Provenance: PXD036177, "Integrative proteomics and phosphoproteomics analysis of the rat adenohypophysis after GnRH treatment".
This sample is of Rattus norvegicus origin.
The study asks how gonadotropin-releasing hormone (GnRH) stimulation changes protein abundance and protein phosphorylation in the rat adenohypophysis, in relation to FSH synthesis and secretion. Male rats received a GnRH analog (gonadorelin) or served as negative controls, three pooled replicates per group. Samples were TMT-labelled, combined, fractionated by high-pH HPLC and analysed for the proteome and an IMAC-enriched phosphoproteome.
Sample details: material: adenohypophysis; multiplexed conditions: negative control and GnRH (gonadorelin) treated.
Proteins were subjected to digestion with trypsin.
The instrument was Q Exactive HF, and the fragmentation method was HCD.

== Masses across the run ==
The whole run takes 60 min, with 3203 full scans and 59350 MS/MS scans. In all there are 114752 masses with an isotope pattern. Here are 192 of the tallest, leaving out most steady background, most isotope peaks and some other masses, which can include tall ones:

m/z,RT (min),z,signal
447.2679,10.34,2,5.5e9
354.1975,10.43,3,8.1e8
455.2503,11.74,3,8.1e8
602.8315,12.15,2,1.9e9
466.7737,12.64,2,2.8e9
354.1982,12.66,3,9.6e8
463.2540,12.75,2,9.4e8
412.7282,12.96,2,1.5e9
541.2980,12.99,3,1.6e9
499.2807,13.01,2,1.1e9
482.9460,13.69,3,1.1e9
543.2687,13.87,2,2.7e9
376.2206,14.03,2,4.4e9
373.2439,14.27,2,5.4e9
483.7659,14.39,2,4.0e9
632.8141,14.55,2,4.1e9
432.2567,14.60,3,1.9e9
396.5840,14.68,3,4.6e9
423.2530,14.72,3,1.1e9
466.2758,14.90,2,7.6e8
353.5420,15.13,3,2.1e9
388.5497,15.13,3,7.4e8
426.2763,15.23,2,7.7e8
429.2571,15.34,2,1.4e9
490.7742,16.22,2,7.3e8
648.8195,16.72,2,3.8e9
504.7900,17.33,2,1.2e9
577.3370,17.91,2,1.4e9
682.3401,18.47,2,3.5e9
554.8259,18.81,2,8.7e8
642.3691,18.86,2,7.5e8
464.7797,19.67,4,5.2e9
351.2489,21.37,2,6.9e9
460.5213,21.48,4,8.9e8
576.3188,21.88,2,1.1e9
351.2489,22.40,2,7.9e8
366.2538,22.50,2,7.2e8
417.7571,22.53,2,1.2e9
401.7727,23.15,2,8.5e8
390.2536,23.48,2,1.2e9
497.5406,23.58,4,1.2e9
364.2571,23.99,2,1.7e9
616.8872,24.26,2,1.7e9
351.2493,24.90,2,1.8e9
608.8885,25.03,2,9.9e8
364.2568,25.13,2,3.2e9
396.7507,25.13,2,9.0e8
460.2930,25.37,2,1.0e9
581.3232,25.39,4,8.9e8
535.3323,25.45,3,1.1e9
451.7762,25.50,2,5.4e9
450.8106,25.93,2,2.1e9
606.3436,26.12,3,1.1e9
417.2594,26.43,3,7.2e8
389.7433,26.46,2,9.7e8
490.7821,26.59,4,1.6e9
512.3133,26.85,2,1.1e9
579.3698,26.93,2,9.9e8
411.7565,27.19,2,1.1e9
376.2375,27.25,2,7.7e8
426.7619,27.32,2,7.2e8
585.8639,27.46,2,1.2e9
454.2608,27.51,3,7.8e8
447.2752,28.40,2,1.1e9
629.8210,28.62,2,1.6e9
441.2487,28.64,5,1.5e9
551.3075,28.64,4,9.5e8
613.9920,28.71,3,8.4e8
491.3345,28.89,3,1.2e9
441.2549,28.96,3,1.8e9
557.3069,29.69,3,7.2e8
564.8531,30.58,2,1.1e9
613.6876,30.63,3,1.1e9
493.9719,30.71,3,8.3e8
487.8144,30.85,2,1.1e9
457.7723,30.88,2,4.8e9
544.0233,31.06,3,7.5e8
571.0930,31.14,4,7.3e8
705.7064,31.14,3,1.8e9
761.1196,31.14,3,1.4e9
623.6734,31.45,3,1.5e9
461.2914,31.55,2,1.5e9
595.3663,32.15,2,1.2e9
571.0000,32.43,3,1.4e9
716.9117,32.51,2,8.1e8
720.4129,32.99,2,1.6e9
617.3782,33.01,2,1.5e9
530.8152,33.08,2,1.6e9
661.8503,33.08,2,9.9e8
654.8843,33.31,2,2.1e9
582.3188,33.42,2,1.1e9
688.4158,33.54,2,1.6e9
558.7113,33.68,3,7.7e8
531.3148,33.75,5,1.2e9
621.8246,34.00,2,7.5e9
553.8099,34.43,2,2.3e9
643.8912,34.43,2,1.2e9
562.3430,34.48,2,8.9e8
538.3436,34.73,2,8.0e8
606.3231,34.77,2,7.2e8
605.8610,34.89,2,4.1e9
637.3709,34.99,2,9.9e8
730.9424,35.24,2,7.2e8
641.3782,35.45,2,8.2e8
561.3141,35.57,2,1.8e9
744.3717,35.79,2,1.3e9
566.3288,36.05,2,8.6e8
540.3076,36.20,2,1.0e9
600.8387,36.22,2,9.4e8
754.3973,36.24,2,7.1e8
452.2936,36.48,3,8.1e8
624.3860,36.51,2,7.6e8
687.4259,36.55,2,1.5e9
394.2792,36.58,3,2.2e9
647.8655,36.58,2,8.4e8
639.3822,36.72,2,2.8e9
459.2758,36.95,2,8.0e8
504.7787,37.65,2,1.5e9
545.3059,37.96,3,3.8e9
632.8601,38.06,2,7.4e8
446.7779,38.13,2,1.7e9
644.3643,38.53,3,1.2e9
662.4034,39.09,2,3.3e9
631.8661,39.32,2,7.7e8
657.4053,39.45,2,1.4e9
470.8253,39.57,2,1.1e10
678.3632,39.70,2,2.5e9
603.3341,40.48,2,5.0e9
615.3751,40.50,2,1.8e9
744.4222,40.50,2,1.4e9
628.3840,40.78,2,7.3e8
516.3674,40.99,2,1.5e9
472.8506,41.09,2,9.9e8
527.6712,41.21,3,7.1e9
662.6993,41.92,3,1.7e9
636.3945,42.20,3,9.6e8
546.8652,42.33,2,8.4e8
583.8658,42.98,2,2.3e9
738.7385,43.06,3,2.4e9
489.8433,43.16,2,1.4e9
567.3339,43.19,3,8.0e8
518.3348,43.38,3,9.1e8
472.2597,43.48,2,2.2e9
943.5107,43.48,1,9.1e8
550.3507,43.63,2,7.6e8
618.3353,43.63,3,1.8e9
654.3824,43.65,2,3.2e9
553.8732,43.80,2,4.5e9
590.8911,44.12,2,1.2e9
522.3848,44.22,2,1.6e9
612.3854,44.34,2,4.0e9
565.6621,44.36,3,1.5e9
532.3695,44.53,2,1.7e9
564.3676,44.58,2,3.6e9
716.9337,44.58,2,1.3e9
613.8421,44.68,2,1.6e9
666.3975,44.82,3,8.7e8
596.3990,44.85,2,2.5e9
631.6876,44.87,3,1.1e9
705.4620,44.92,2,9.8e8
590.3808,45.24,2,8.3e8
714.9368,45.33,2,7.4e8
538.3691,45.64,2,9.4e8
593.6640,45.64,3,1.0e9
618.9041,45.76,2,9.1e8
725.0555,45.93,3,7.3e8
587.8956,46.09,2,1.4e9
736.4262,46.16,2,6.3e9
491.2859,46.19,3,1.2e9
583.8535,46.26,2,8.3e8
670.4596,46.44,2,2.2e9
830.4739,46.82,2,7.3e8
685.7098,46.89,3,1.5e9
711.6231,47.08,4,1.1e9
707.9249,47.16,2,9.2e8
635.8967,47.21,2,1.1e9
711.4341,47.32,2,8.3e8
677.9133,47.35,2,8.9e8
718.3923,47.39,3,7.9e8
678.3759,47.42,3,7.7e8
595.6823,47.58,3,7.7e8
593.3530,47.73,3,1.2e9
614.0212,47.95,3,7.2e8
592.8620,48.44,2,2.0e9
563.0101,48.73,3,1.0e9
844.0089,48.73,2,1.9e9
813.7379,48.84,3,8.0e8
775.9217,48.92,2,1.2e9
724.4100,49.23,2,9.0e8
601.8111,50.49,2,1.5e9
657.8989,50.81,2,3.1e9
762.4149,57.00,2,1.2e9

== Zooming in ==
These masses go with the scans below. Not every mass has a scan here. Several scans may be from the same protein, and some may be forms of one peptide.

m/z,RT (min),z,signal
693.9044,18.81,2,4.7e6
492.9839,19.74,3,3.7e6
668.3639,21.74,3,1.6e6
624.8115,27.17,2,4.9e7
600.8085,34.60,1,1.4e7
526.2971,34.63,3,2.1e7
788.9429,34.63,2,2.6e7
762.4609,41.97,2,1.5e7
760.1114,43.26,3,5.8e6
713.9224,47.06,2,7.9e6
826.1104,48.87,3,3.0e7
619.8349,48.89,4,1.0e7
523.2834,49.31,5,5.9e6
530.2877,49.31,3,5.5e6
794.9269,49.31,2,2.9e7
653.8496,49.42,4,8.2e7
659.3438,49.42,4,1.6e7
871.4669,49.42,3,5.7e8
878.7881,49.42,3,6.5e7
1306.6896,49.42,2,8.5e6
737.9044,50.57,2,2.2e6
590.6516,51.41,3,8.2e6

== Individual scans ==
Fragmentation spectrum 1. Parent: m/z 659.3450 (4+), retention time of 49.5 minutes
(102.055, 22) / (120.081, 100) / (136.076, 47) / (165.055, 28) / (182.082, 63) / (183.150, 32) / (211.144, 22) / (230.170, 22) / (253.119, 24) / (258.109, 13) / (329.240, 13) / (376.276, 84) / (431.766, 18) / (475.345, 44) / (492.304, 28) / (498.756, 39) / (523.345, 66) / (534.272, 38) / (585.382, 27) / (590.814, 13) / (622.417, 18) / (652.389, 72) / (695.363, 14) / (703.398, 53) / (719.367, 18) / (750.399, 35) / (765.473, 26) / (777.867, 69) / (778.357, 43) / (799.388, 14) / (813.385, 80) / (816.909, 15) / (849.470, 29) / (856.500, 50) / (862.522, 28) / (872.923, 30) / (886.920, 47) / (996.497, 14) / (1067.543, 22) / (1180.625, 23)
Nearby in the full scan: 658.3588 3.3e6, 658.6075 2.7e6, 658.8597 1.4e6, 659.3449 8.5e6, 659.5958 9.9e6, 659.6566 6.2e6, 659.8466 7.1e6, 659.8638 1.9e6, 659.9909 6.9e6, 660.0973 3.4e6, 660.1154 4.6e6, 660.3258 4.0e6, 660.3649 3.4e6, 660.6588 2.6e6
Peaks accounted for: 376.276 (y1 +K[+229.1629]) | 523.345 (y2 +F) | 652.389 (y3 +E) | 765.473 (y4 +L) | 862.522 (y5 +P) | 431.766 (y5(2+)) | 695.363 (y10(2+)) | 816.909 (y12(2+) +NE) | 329.240 (b1 +[+229.1629]-V) | 492.304 (b2 +Y) | 703.398 (b4 +PN) | 872.923 (y13-17(2+)) | 183.150 (internal-PL-28) | 211.144 (internal-PL) | 102.055 (imm(E)) | 120.081 (imm(F)) | 136.076 (imm(Y)) | 230.170 (whole tag)
Candidate peptides: {"[+229.1629]-VYPNVAENESAEAFPLEFK[+229.1629] with a sodium ion in place of a proton (+21.982 Da); the site is not settled": "90%"}
From: Pro-opiomelanocortin (Pomc, P01194)

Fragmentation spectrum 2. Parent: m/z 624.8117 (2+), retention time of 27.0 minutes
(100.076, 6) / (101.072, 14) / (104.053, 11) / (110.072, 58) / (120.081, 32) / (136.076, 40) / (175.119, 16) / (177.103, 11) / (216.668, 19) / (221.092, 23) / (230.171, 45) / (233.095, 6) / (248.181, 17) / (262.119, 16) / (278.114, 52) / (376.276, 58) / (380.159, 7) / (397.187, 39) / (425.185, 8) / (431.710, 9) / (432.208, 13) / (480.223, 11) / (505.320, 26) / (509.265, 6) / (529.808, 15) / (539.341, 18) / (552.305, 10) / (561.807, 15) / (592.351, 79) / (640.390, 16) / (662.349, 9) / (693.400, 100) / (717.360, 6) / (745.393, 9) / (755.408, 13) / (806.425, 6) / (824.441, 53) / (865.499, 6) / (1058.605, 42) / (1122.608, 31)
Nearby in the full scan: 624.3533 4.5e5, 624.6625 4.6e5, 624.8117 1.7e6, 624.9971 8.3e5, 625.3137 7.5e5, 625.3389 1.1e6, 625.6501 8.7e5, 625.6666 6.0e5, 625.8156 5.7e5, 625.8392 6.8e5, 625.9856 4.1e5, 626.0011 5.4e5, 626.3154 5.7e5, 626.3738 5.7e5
Peaks accounted for: 376.276 (y1 +K[+229.1629]) | 505.320 (y2 +E) | 592.351 (y3 +S) | 693.400 (y4 +T) | 824.441 (y5 +M) | 221.092 (b2 +YG) | 278.114 (b3 +G) | 425.185 (b4 +F) | 806.425 (y5-18) | 397.187 (a4) | 233.095 (internal-MT) | 262.119 (internal-GGF) | 104.053 (imm(M)) | 120.081 (imm(F)) | 136.076 (imm(Y)) | 230.171 (whole tag)
Candidate peptides: {"YGGFMTSEK[+229.1629]": "99%"}
From: Pro-opiomelanocortin (Pomc, P01194)

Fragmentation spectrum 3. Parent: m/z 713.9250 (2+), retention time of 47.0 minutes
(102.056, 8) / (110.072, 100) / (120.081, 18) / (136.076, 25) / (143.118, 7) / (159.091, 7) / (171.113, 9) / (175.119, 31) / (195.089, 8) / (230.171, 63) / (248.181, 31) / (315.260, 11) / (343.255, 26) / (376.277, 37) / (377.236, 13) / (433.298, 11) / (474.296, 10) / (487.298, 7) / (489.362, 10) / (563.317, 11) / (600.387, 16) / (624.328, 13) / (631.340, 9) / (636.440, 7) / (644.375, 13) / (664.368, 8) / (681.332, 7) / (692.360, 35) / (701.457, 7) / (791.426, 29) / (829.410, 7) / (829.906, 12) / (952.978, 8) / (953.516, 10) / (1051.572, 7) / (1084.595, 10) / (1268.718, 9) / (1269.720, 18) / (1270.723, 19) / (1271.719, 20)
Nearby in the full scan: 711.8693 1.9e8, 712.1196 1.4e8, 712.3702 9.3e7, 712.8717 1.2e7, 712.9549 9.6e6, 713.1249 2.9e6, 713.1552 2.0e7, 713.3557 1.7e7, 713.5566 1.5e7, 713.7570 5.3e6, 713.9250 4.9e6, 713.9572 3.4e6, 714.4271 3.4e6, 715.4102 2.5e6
Peaks accounted for: 376.277 (y1 +K[+229.1629]) | 489.362 (y2 +L) | 1084.595 (y7) | 343.255 (b1 +[+229.1629]-L) | 474.296 (b2 +M) | 791.426 (b5 +TSE) | 1051.572 (b7 +FL) | 315.260 (a1) | 102.056 (imm(E)) | 120.081 (imm(F)) | 230.171 (whole tag)
Candidate peptides: {"[+229.1629]-LMTSEFLK[+229.1629]": "99%"}
From: Microtubule-associated protein 9 (Map9, D3ZAG3)

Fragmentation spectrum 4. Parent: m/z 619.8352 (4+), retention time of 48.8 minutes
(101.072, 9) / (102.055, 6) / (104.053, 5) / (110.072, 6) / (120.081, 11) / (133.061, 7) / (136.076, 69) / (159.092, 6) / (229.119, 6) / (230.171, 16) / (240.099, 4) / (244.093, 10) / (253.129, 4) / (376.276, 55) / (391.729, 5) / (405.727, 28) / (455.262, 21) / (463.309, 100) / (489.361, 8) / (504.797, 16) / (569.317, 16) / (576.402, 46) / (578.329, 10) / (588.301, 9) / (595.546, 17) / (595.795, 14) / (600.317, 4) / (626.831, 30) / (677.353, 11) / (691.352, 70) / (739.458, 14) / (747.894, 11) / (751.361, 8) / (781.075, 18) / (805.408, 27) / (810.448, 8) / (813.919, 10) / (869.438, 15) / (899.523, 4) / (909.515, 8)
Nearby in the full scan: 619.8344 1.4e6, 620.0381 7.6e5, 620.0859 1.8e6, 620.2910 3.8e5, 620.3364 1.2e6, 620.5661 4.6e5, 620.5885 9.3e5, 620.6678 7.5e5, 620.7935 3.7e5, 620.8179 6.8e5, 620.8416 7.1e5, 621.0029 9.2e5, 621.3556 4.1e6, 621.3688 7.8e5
Peaks accounted for: 376.276 (y1 +K[+229.1629]) | 463.309 (y2 +S) | 739.458 (y4 +YL) | 810.448 (b6) | 405.727 (b6(2+)) | 909.515 (b7 +V) | 455.262 (b7(2+)) | 504.797 (b8(2+) +V) | 569.317 (b9(2+) +E) | 626.831 (b10(2+) +D) | 691.352 (b11(2+) +E) | 747.894 (b12(2+) +I) | 805.408 (b13(2+) +D) | 869.438 (b14(2+) +Q) | 229.119 (internal-VE) | 244.093 (internal-DQ) | 101.072 (imm(Q)) | 102.055 (imm(E)) | 110.072 (imm(H)) | 120.081 (imm(F)) | 136.076 (imm(Y)) | 230.171 (whole tag)
Candidate peptides: {"[+229.1629]-AFGAPHVVEDEIDQYLSK[+229.1629]": "99%"}
From: Nuclear protein localization protein 4 homolog (Nploc4, Q9ES54)

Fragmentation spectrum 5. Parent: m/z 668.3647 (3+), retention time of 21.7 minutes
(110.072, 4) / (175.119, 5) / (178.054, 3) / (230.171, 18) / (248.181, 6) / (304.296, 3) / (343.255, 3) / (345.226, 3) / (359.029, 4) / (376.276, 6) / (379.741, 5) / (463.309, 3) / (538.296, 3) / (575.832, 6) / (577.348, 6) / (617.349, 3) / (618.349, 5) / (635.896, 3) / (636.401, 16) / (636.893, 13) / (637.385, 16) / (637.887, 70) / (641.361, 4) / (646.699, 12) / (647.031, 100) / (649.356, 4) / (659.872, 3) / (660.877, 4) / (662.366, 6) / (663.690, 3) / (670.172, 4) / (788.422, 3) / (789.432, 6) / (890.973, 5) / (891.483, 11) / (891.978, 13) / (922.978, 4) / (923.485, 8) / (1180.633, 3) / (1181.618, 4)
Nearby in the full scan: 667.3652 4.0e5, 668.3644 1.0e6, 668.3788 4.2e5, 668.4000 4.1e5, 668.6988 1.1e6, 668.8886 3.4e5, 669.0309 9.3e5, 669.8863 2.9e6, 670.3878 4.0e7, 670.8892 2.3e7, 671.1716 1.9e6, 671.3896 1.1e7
Peaks accounted for: 376.276 (y1 +K[+229.1629]) | 463.309 (y2 +S) | 577.348 (y3 +N) | 575.832 (b6(2+)) | 649.356 (b7(2+) +M[+15.9949]) | 789.432 (y5-64) | 647.031 (p-64(3+)) | 662.366 (p-18(3+)) | 230.171 (whole tag)
Candidate peptides: {"[+229.1629]-FK[+229.1629]EGTEM[+15.9949]ENSK[+229.1629]": "90%"}
From: Nucleotide exchange factor SIL1 (Sil1, Q6P6S4)

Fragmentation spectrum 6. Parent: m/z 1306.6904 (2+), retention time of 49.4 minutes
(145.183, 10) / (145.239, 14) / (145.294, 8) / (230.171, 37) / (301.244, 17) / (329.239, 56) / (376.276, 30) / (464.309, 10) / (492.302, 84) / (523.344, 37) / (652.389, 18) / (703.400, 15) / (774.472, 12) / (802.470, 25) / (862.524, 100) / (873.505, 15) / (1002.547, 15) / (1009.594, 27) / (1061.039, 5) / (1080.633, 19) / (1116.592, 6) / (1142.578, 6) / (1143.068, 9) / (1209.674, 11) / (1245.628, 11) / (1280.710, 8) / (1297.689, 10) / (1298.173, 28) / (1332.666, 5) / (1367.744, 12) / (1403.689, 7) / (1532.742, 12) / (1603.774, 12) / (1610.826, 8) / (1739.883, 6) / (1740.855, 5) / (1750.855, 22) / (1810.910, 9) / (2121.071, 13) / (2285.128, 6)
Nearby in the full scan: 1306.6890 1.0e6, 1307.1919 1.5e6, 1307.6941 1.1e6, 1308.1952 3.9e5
Against scan 1, the neutral mass is about 21.98 Da lighter. The peaks in common include scan 1's b1, b2, b4, y1, y2, y3 and y5.
Peaks accounted for: 376.276 (y1 +K[+229.1629]) | 523.344 (y2 +F) | 652.389 (y3 +E) | 862.524 (y5 +PL) | 1009.594 (y6 +F) | 1080.633 (y7 +A) | 1209.674 (y8 +E) | 1280.710 (y9 +A) | 1367.744 (y10 +S) | 1610.826 (y12 +NE) | 1739.883 (y13 +E) | 1810.910 (y14 +A) | 2121.071 (y17 +PNV) | 1061.039 (y17(2+)) | 1142.578 (y18(2+) +Y) | 329.239 (b1 +[+229.1629]-V) | 492.302 (b2 +Y) | 703.400 (b4 +PN) | 802.470 (b5 +V) | 873.505 (b6 +A) | 1002.547 (b7 +E) | 1116.592 (b8 +N) | 1245.628 (b9 +E) | 1332.666 (b10 +S) | 1532.742 (b12 +AE) | 1603.774 (b13 +A) | 1750.855 (b14 +F) | 301.244 (a1) | 464.309 (a2) | 774.472 (a5) | 1297.689 (p-18(2+)) | 1298.173 (p-17(2+)) | 230.171 (whole tag)
Candidate peptides: {"[+229.1629]-VYPNVAENESAEAFPLEFK[+229.1629]": "99%"}
From: Pro-opiomelanocortin (Pomc, P01194)

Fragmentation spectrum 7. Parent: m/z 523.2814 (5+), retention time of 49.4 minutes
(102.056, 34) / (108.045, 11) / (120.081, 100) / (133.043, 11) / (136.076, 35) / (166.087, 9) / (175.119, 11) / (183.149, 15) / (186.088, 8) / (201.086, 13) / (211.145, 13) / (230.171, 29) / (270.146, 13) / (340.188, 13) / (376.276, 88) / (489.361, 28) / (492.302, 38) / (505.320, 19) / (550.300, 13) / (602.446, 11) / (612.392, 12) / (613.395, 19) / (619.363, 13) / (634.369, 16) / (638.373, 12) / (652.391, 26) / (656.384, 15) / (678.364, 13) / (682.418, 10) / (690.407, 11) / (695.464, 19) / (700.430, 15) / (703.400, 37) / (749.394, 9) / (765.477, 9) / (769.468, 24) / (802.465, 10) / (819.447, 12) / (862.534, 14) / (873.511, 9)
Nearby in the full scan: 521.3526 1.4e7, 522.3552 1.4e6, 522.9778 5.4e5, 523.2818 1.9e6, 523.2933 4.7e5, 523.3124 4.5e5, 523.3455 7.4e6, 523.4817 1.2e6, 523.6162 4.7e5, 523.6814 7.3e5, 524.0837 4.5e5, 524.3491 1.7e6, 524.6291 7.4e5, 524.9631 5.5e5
Same neutral mass as scan 6, in a different charge state and at about the same time. Recurring here: that scan's b2, b4, b5, b6, y1, y3 and y5.
Peaks accounted for: 376.276 (y1 +K[+229.1629]) | 652.391 (y3 +EF) | 765.477 (y4 +L) | 862.534 (y5 +P) | 492.302 (b2 +[+229.1629]-VY) | 703.400 (b4 +PN) | 802.465 (b5 +V) | 873.511 (b6 +A) | 634.369 (y3-18) | 183.149 (internal-PL-28) | 201.086 (internal-AE) | 211.145 (internal-PL) | 340.188 (internal-PLE) | 102.056 (imm(E)) | 120.081 (imm(F)) | 136.076 (imm(Y)) | 230.171 (whole tag)
Candidate peptides: {"[+229.1629]-VYPNVAENESAEAFPLEFK[+229.1629]": "90%"}
From: Pro-opiomelanocortin (Pomc, P01194)

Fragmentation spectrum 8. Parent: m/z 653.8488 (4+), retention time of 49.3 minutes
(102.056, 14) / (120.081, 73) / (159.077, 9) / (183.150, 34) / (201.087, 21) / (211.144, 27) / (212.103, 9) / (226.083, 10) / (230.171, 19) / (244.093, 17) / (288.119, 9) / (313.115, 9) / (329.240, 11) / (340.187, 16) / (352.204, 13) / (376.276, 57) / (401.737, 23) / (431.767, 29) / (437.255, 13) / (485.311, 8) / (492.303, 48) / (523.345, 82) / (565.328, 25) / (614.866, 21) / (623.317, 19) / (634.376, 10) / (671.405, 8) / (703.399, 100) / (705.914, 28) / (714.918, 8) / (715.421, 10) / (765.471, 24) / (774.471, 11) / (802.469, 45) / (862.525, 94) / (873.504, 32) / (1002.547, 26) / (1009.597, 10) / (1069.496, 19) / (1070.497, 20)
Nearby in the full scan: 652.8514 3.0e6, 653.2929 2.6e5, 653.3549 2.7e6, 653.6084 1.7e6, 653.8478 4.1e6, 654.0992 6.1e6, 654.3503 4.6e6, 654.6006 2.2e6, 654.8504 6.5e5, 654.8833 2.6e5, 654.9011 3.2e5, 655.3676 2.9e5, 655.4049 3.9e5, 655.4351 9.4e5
Same neutral mass as scan 6, in a different charge state and at about the same time. Shared peaks include that scan's b4, b5, b6, b7, y1, y2, y5 and y6.
Peaks accounted for: 376.276 (y1 +K[+229.1629]) | 523.345 (y2 +F) | 765.471 (y4 +LE) | 862.525 (y5 +P) | 431.767 (y5(2+)) | 1009.597 (y6 +F) | 329.240 (b1 +[+229.1629]-V) | 492.303 (b2 +Y) | 703.399 (b4 +PN) | 802.469 (b5 +V) | 873.504 (b6 +A) | 1002.547 (b7 +E) | 634.376 (y3-18) | 774.471 (a5) | 159.077 (internal-SA) | 183.150 (internal-PL-28) | 201.087 (internal-AE) | 211.144 (internal-PL) | 212.103 (internal-PN) | 226.083 (internal-EN-18) | 244.093 (internal-EN) | 288.119 (internal-ESA) | 340.187 (internal-PLE) | 102.056 (imm(E)) | 120.081 (imm(F)) | 230.171 (whole tag)
Candidate peptides: {"[+229.1629]-VYPNVAENESAEAFPLEFK[+229.1629]": "99%"}
From: Pro-opiomelanocortin (Pomc, P01194)

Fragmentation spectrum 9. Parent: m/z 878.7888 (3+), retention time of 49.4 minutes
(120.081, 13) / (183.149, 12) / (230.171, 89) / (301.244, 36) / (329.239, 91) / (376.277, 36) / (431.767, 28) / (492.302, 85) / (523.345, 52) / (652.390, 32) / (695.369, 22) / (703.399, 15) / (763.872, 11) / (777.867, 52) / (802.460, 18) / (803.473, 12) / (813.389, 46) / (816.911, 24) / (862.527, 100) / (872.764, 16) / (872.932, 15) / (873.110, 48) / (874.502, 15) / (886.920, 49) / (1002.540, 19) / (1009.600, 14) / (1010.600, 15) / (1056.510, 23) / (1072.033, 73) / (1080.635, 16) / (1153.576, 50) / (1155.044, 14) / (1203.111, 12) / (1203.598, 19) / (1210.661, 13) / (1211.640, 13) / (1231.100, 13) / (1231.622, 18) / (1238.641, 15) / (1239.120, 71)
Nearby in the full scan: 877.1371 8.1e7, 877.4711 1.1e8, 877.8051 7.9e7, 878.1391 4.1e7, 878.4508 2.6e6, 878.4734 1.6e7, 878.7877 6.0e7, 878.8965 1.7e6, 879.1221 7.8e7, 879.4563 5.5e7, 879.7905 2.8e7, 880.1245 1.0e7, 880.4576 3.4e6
Same neutral mass as scan 1, at another charge and at about the same time. Shared peaks include that scan's b4, y1, y2, y3, y5, y5(2+), y10(2+) and y12(2+).
Peaks accounted for: 376.277 (y1 +K[+229.1629]) | 523.345 (y2 +F) | 652.390 (y3 +E) | 862.527 (y5 +PL) | 431.767 (y5(2+)) | 1009.600 (y6 +F) | 1080.635 (y7 +A) | 695.369 (y10(2+) +SAE[+21.9819]) | 816.911 (y12(2+) +NE) | 1072.033 (y17(2+)) | 1153.576 (y18(2+) +Y) | 329.239 (b1 +[+229.1629]-V) | 492.302 (b2 +Y) | 703.399 (b4 +PN) | 1002.540 (b7 +VAE) | 301.244 (a1) | 873.110 (p-17(3+)) | 120.081 (imm(F)) | 230.171 (whole tag) | 1010.600 (y6+i)
Candidate peptides: {"[+229.1629]-VYPNVAENESAEAFPLEFK[+229.1629] and a sodium ion in place of a proton (+21.982 Da), position not fixed by the fragments": "90%"}
From: Pro-opiomelanocortin (Pomc, P01194)

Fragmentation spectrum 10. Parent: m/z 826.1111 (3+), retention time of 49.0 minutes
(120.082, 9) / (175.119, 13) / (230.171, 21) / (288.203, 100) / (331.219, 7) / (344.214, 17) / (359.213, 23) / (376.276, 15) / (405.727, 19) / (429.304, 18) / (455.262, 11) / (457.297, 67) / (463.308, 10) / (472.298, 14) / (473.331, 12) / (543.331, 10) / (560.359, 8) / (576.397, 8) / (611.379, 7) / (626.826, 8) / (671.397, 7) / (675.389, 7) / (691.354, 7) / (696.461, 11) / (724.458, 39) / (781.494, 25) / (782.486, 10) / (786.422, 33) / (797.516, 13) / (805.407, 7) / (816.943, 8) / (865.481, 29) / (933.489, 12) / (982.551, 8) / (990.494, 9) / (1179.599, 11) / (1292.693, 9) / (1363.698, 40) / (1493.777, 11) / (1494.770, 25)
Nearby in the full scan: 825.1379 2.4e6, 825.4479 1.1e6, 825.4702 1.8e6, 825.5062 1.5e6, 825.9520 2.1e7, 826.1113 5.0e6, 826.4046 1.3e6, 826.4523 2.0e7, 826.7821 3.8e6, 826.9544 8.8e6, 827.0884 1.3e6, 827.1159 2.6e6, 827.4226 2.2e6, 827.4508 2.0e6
The same neutral mass as scan 4, in a different charge state and at about the same time. Recurring here: that scan's b6(2+), b7(2+), b10(2+), b11(2+), b13(2+), y1 and y2.
Peaks accounted for: 376.276 (y1 +K[+229.1629]) | 463.308 (y2 +S) | 576.397 (y3 +L) | 982.551 (y6 +DQY) | 405.727 (b6(2+)) | 455.262 (b7(2+) +V) | 626.826 (b10(2+) +VED) | 691.354 (b11(2+) +E) | 1494.770 (b12 +I) | 805.407 (b13(2+) +D) | 1363.698 (b11-18) | 120.082 (imm(F)) | 230.171 (whole tag)
Candidate peptides: {"[+229.1629]-AFGAPHVVEDEIDQYLSK[+229.1629]": "99%"}
From: Nuclear protein localization protein 4 homolog (Nploc4, Q9ES54)

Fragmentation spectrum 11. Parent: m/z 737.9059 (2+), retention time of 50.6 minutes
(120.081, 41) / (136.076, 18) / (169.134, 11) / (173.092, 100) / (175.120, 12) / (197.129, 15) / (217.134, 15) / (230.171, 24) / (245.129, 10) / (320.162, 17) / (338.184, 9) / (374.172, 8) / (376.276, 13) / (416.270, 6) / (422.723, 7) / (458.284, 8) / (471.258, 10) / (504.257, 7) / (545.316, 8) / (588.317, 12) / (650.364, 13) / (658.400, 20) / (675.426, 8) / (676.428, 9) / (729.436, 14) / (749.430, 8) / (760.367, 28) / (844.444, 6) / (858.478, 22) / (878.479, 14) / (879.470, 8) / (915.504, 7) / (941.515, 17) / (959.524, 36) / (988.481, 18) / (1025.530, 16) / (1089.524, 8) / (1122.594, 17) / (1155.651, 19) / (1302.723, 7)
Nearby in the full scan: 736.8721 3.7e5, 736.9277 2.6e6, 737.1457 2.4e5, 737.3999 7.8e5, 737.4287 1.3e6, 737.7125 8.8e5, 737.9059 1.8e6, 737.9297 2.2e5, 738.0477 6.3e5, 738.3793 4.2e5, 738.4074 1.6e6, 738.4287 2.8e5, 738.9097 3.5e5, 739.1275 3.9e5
Peaks accounted for: 173.092 (y2 +PG) | 320.162 (y3 +F) | 458.284 (b2 +[+229.1629]-LD) | 658.400 (b4 +LS) | 729.436 (b5 +A) | 858.478 (b6 +E) | 959.524 (b7 +T) | 1155.651 (b9 +PV) | 1302.723 (b10 +F) | 941.515 (b7-18) | 169.134 (internal-PV-28) | 197.129 (internal-PV) | 217.134 (internal-FP-28) | 245.129 (internal-FP) | 120.081 (imm(F)) | 230.171 (whole tag)
Candidate peptides: {"[+229.1629]-LDLSAETPVFPG": "95%"}
From: Pro-opiomelanocortin (Pomc, P01194)

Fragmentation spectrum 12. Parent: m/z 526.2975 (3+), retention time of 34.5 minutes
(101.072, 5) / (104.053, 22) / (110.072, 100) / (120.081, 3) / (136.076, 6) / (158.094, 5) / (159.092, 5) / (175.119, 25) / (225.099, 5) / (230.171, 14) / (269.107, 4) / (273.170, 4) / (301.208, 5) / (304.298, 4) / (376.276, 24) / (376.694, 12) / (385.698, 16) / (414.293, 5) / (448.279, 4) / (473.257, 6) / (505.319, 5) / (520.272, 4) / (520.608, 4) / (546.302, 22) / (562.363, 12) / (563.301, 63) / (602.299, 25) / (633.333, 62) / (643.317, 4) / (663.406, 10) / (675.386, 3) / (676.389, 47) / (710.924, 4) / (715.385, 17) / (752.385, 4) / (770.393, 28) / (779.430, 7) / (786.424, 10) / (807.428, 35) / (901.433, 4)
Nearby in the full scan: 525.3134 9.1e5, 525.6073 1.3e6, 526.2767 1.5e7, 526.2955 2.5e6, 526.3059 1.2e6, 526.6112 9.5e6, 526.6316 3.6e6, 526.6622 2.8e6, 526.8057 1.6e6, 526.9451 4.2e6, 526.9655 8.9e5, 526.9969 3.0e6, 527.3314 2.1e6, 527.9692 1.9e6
Peaks accounted for: 376.276 (y1 +K[+229.1629]) | 562.363 (y2 +W) | 663.406 (y3 +T) | 473.257 (b2 +[+229.1629]-NE) | 602.299 (b3 +E) | 715.385 (b4 +L) | 786.424 (b5 +A) | 273.170 (y2-17(2+)) | 101.072 (imm(Q)) | 159.092 (imm(W)) | 230.171 (whole tag)
Candidate peptides: {"[+229.1629]-NEELAQTWK[+229.1629]": "99%"}
From: Nuclear protein localization protein 4 homolog (Nploc4, Q9ES54)
Probably co-isolated: [+229.1629]-AFDLMHSGNSIR (3+, m/z 526.28): 175.119 (y1) | 448.279 (b2) | 546.302 (y5) | 563.301 (b3) | 633.333 (y6) | 676.389 (b4) | 770.393 (y7) | 807.428 (b5) | 901.433 (y8)

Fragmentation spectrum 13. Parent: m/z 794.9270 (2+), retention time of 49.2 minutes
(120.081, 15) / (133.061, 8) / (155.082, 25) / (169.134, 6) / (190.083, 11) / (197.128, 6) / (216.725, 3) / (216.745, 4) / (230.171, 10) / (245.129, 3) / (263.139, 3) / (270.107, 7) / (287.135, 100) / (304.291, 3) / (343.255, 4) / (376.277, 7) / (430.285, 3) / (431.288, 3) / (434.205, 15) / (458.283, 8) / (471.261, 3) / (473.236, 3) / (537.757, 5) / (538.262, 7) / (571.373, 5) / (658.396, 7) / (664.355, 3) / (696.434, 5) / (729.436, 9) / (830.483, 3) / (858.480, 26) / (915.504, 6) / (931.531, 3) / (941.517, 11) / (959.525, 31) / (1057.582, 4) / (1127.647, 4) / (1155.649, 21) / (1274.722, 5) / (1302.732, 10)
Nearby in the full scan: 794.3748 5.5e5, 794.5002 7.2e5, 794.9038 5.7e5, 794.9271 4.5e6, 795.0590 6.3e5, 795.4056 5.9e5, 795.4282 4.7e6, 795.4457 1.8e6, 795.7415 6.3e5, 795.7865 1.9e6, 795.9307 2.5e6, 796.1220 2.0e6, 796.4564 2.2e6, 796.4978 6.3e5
Compared with scan 11, the neutral mass is about 114.04 Da heavier. Shared peaks include that scan's b2, b4, b5, b6, b7 and b9. Shifted by that mass: scan 11's y2 to 287.135 (y3 here), y3 to 434.205 (y4 here).
Peaks accounted for: 133.061 (y1 +N) | 190.083 (y2 +G) | 287.135 (y3 +P) | 434.205 (y4 +F) | 343.255 (b1 +[+229.1629]-L) | 458.283 (b2 +D) | 658.396 (b4 +LS) | 729.436 (b5 +A) | 858.480 (b6 +E) | 959.525 (b7 +T) | 1155.649 (b9 +PV) | 270.107 (y3-17) | 941.517 (b7-18) | 430.285 (a2) | 830.483 (a6) | 931.531 (a7) | 1127.647 (a9) | 155.082 (internal-PG) | 169.134 (internal-PV-28) | 197.128 (internal-PV) | 245.129 (internal-FP) | 120.081 (imm(F)) | 230.171 (whole tag)
Candidate peptides: {"[+229.1629]-LDLSAETPVFPGN": "99%"}
From: Pro-opiomelanocortin (Pomc, P01194)

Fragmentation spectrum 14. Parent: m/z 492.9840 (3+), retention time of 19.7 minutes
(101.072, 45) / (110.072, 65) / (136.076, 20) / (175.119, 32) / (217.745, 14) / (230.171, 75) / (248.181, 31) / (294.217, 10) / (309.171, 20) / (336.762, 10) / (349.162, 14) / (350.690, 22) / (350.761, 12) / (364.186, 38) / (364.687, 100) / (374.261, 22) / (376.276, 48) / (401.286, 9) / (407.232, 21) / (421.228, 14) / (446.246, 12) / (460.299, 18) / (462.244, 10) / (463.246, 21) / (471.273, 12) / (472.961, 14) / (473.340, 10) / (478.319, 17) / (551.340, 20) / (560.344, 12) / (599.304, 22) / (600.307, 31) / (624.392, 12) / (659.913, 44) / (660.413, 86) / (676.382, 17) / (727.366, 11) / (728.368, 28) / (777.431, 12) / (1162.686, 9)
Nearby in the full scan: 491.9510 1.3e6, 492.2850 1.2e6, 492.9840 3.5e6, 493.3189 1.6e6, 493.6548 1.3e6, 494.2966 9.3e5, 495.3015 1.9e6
Peaks accounted for: 376.276 (y1 +K[+229.1629]) | 676.382 (y5) | 777.431 (y6 +T) | 294.217 (b1(2+) +[+229.1629]-K[+229.1629]) | 350.761 (b2(2+) +L) | 401.286 (b3(2+) +T) | 551.340 (b7(2+)) | 230.171 (whole tag)
Candidate peptides: {"[+229.1629]-K[+229.1629]LTGGADK[+229.1629]": "90%"}
From: Nuclear protein localization protein 4 homolog (Nploc4, Q9ES54)

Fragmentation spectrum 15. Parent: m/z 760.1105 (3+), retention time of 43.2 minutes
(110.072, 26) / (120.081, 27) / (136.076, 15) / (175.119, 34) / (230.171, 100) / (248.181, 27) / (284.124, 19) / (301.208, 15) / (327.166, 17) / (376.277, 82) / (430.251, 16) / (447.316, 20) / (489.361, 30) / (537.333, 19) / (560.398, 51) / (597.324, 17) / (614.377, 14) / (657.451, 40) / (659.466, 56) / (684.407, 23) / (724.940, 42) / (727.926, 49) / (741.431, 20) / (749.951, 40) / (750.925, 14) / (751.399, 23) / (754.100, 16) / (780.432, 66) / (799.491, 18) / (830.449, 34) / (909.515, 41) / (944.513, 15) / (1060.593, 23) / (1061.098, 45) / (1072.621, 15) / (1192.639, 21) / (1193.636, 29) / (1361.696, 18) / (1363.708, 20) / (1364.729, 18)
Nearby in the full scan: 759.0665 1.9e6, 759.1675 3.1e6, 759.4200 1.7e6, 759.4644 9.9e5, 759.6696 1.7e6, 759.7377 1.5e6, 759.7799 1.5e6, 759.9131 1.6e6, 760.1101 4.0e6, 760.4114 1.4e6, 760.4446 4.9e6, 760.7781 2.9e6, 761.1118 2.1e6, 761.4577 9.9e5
Peaks accounted for: 376.277 (y1 +K[+229.1629]) | 780.432 (y4 +PFC[+57.0215]) | 724.940 (y8(2+)) | 301.208 (b1 +[+229.1629]-A) | 430.251 (b2 +E) | 614.377 (b4 +AL) | 830.449 (b6 +SE) | 749.951 (b10(2+)) | 741.431 (b10-17(2+)) | 754.100 (p-18(3+)) | 120.081 (imm(F)) | 230.171 (whole tag)
Candidate peptides: {"[+229.1629]-AEALSEPLTK[+229.1629]PFC[+57.0215]K[+229.1629]": "90%"}
From: Calpain-7 (Capn7, Q499T5)

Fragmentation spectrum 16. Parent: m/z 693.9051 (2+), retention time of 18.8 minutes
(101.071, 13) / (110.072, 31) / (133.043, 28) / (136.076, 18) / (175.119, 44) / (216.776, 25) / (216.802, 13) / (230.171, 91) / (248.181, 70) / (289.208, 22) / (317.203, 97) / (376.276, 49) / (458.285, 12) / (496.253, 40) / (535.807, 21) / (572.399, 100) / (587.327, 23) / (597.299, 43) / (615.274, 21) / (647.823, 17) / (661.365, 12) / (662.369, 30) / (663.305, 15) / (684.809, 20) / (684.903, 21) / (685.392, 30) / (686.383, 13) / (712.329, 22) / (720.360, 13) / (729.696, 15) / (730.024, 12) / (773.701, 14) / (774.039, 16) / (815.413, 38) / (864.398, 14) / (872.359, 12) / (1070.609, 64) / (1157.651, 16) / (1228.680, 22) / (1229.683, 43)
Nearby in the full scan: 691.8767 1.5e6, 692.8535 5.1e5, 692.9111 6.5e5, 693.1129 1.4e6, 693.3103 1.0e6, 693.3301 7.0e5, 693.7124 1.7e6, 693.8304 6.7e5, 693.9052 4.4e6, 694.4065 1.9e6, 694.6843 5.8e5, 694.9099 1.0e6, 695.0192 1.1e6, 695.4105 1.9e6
Peaks accounted for: 376.276 (y1 +K[+229.1629]) | 572.399 (y3 +PV) | 1070.609 (y8) | 535.807 (y8(2+)) | 317.203 (b1 +[+229.1629]-S) | 815.413 (b6) | 289.208 (a1) | 684.903 (p-18(2+)) | 685.392 (p-17(2+)) | 230.171 (whole tag)
Candidate peptides: {"[+229.1629]-SPGNTEPVK[+229.1629]": "90%"}
From: Pre-rRNA-processing protein TSR1 homolog (Tsr1, D3ZEM8)

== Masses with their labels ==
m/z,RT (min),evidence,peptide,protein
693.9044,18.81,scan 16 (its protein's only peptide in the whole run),[+229.1629]-SPGNTEPVK[+229.1629],Tsr1 (rests on one peptide)
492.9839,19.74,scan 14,[+229.1629]-K[+229.1629]LTGGADK[+229.1629],Nploc4
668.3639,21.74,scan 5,[+229.1629]-FK[+229.1629]EGTEM[+15.9949]ENSK[+229.1629],Sil1
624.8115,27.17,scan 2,YGGFMTSEK[+229.1629],Pomc
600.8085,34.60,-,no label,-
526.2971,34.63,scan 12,[+229.1629]-NEELAQTWK[+229.1629],Nploc4
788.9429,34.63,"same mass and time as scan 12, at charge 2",[+229.1629]-NEELAQTWK[+229.1629],Nploc4
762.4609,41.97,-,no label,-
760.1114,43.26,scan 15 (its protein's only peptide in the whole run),[+229.1629]-AEALSEPLTK[+229.1629]PFC[+57.0215]K[+229.1629],Capn7 (rests on one peptide)
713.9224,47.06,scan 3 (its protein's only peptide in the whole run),[+229.1629]-LMTSEFLK[+229.1629],Map9 (rests on one peptide)
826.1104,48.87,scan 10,[+229.1629]-AFGAPHVVEDEIDQYLSK[+229.1629],Nploc4
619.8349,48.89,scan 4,[+229.1629]-AFGAPHVVEDEIDQYLSK[+229.1629],Nploc4
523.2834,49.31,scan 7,[+229.1629]-VYPNVAENESAEAFPLEFK[+229.1629],Pomc
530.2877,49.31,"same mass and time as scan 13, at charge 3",[+229.1629]-LDLSAETPVFPGN,Pomc
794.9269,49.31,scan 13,[+229.1629]-LDLSAETPVFPGN,Pomc
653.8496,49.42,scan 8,[+229.1629]-VYPNVAENESAEAFPLEFK[+229.1629],Pomc
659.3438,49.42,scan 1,[+229.1629]-VYPNVAENESAEAFPLEFK[+229.1629] with a sodium ion in place of a proton (+21.982 Da); the site is not settled,Pomc
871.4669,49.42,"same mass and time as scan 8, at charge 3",[+229.1629]-VYPNVAENESAEAFPLEFK[+229.1629],Pomc
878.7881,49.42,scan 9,[+229.1629]-VYPNVAENESAEAFPLEFK[+229.1629] with a sodium ion in place of a proton (+21.982 Da); the site is not settled,Pomc
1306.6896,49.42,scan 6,[+229.1629]-VYPNVAENESAEAFPLEFK[+229.1629],Pomc
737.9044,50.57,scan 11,[+229.1629]-LDLSAETPVFPG,Pomc
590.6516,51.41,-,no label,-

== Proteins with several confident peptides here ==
- Scans 1, 2, 6, 7, 8, 9, 11 and 13: 4 peptides of Pro-opiomelanocortin (Pomc, P01194). These scans cover residues 52-64, 145-163 and 205-213 of its 235 residues.
- Scans 4, 10, 12 and 14: 3 peptides of Nuclear protein localization protein 4 homolog (Nploc4, Q9ES54). These scans cover residues 99-116, 170-177 and 536-544 of its 608 residues.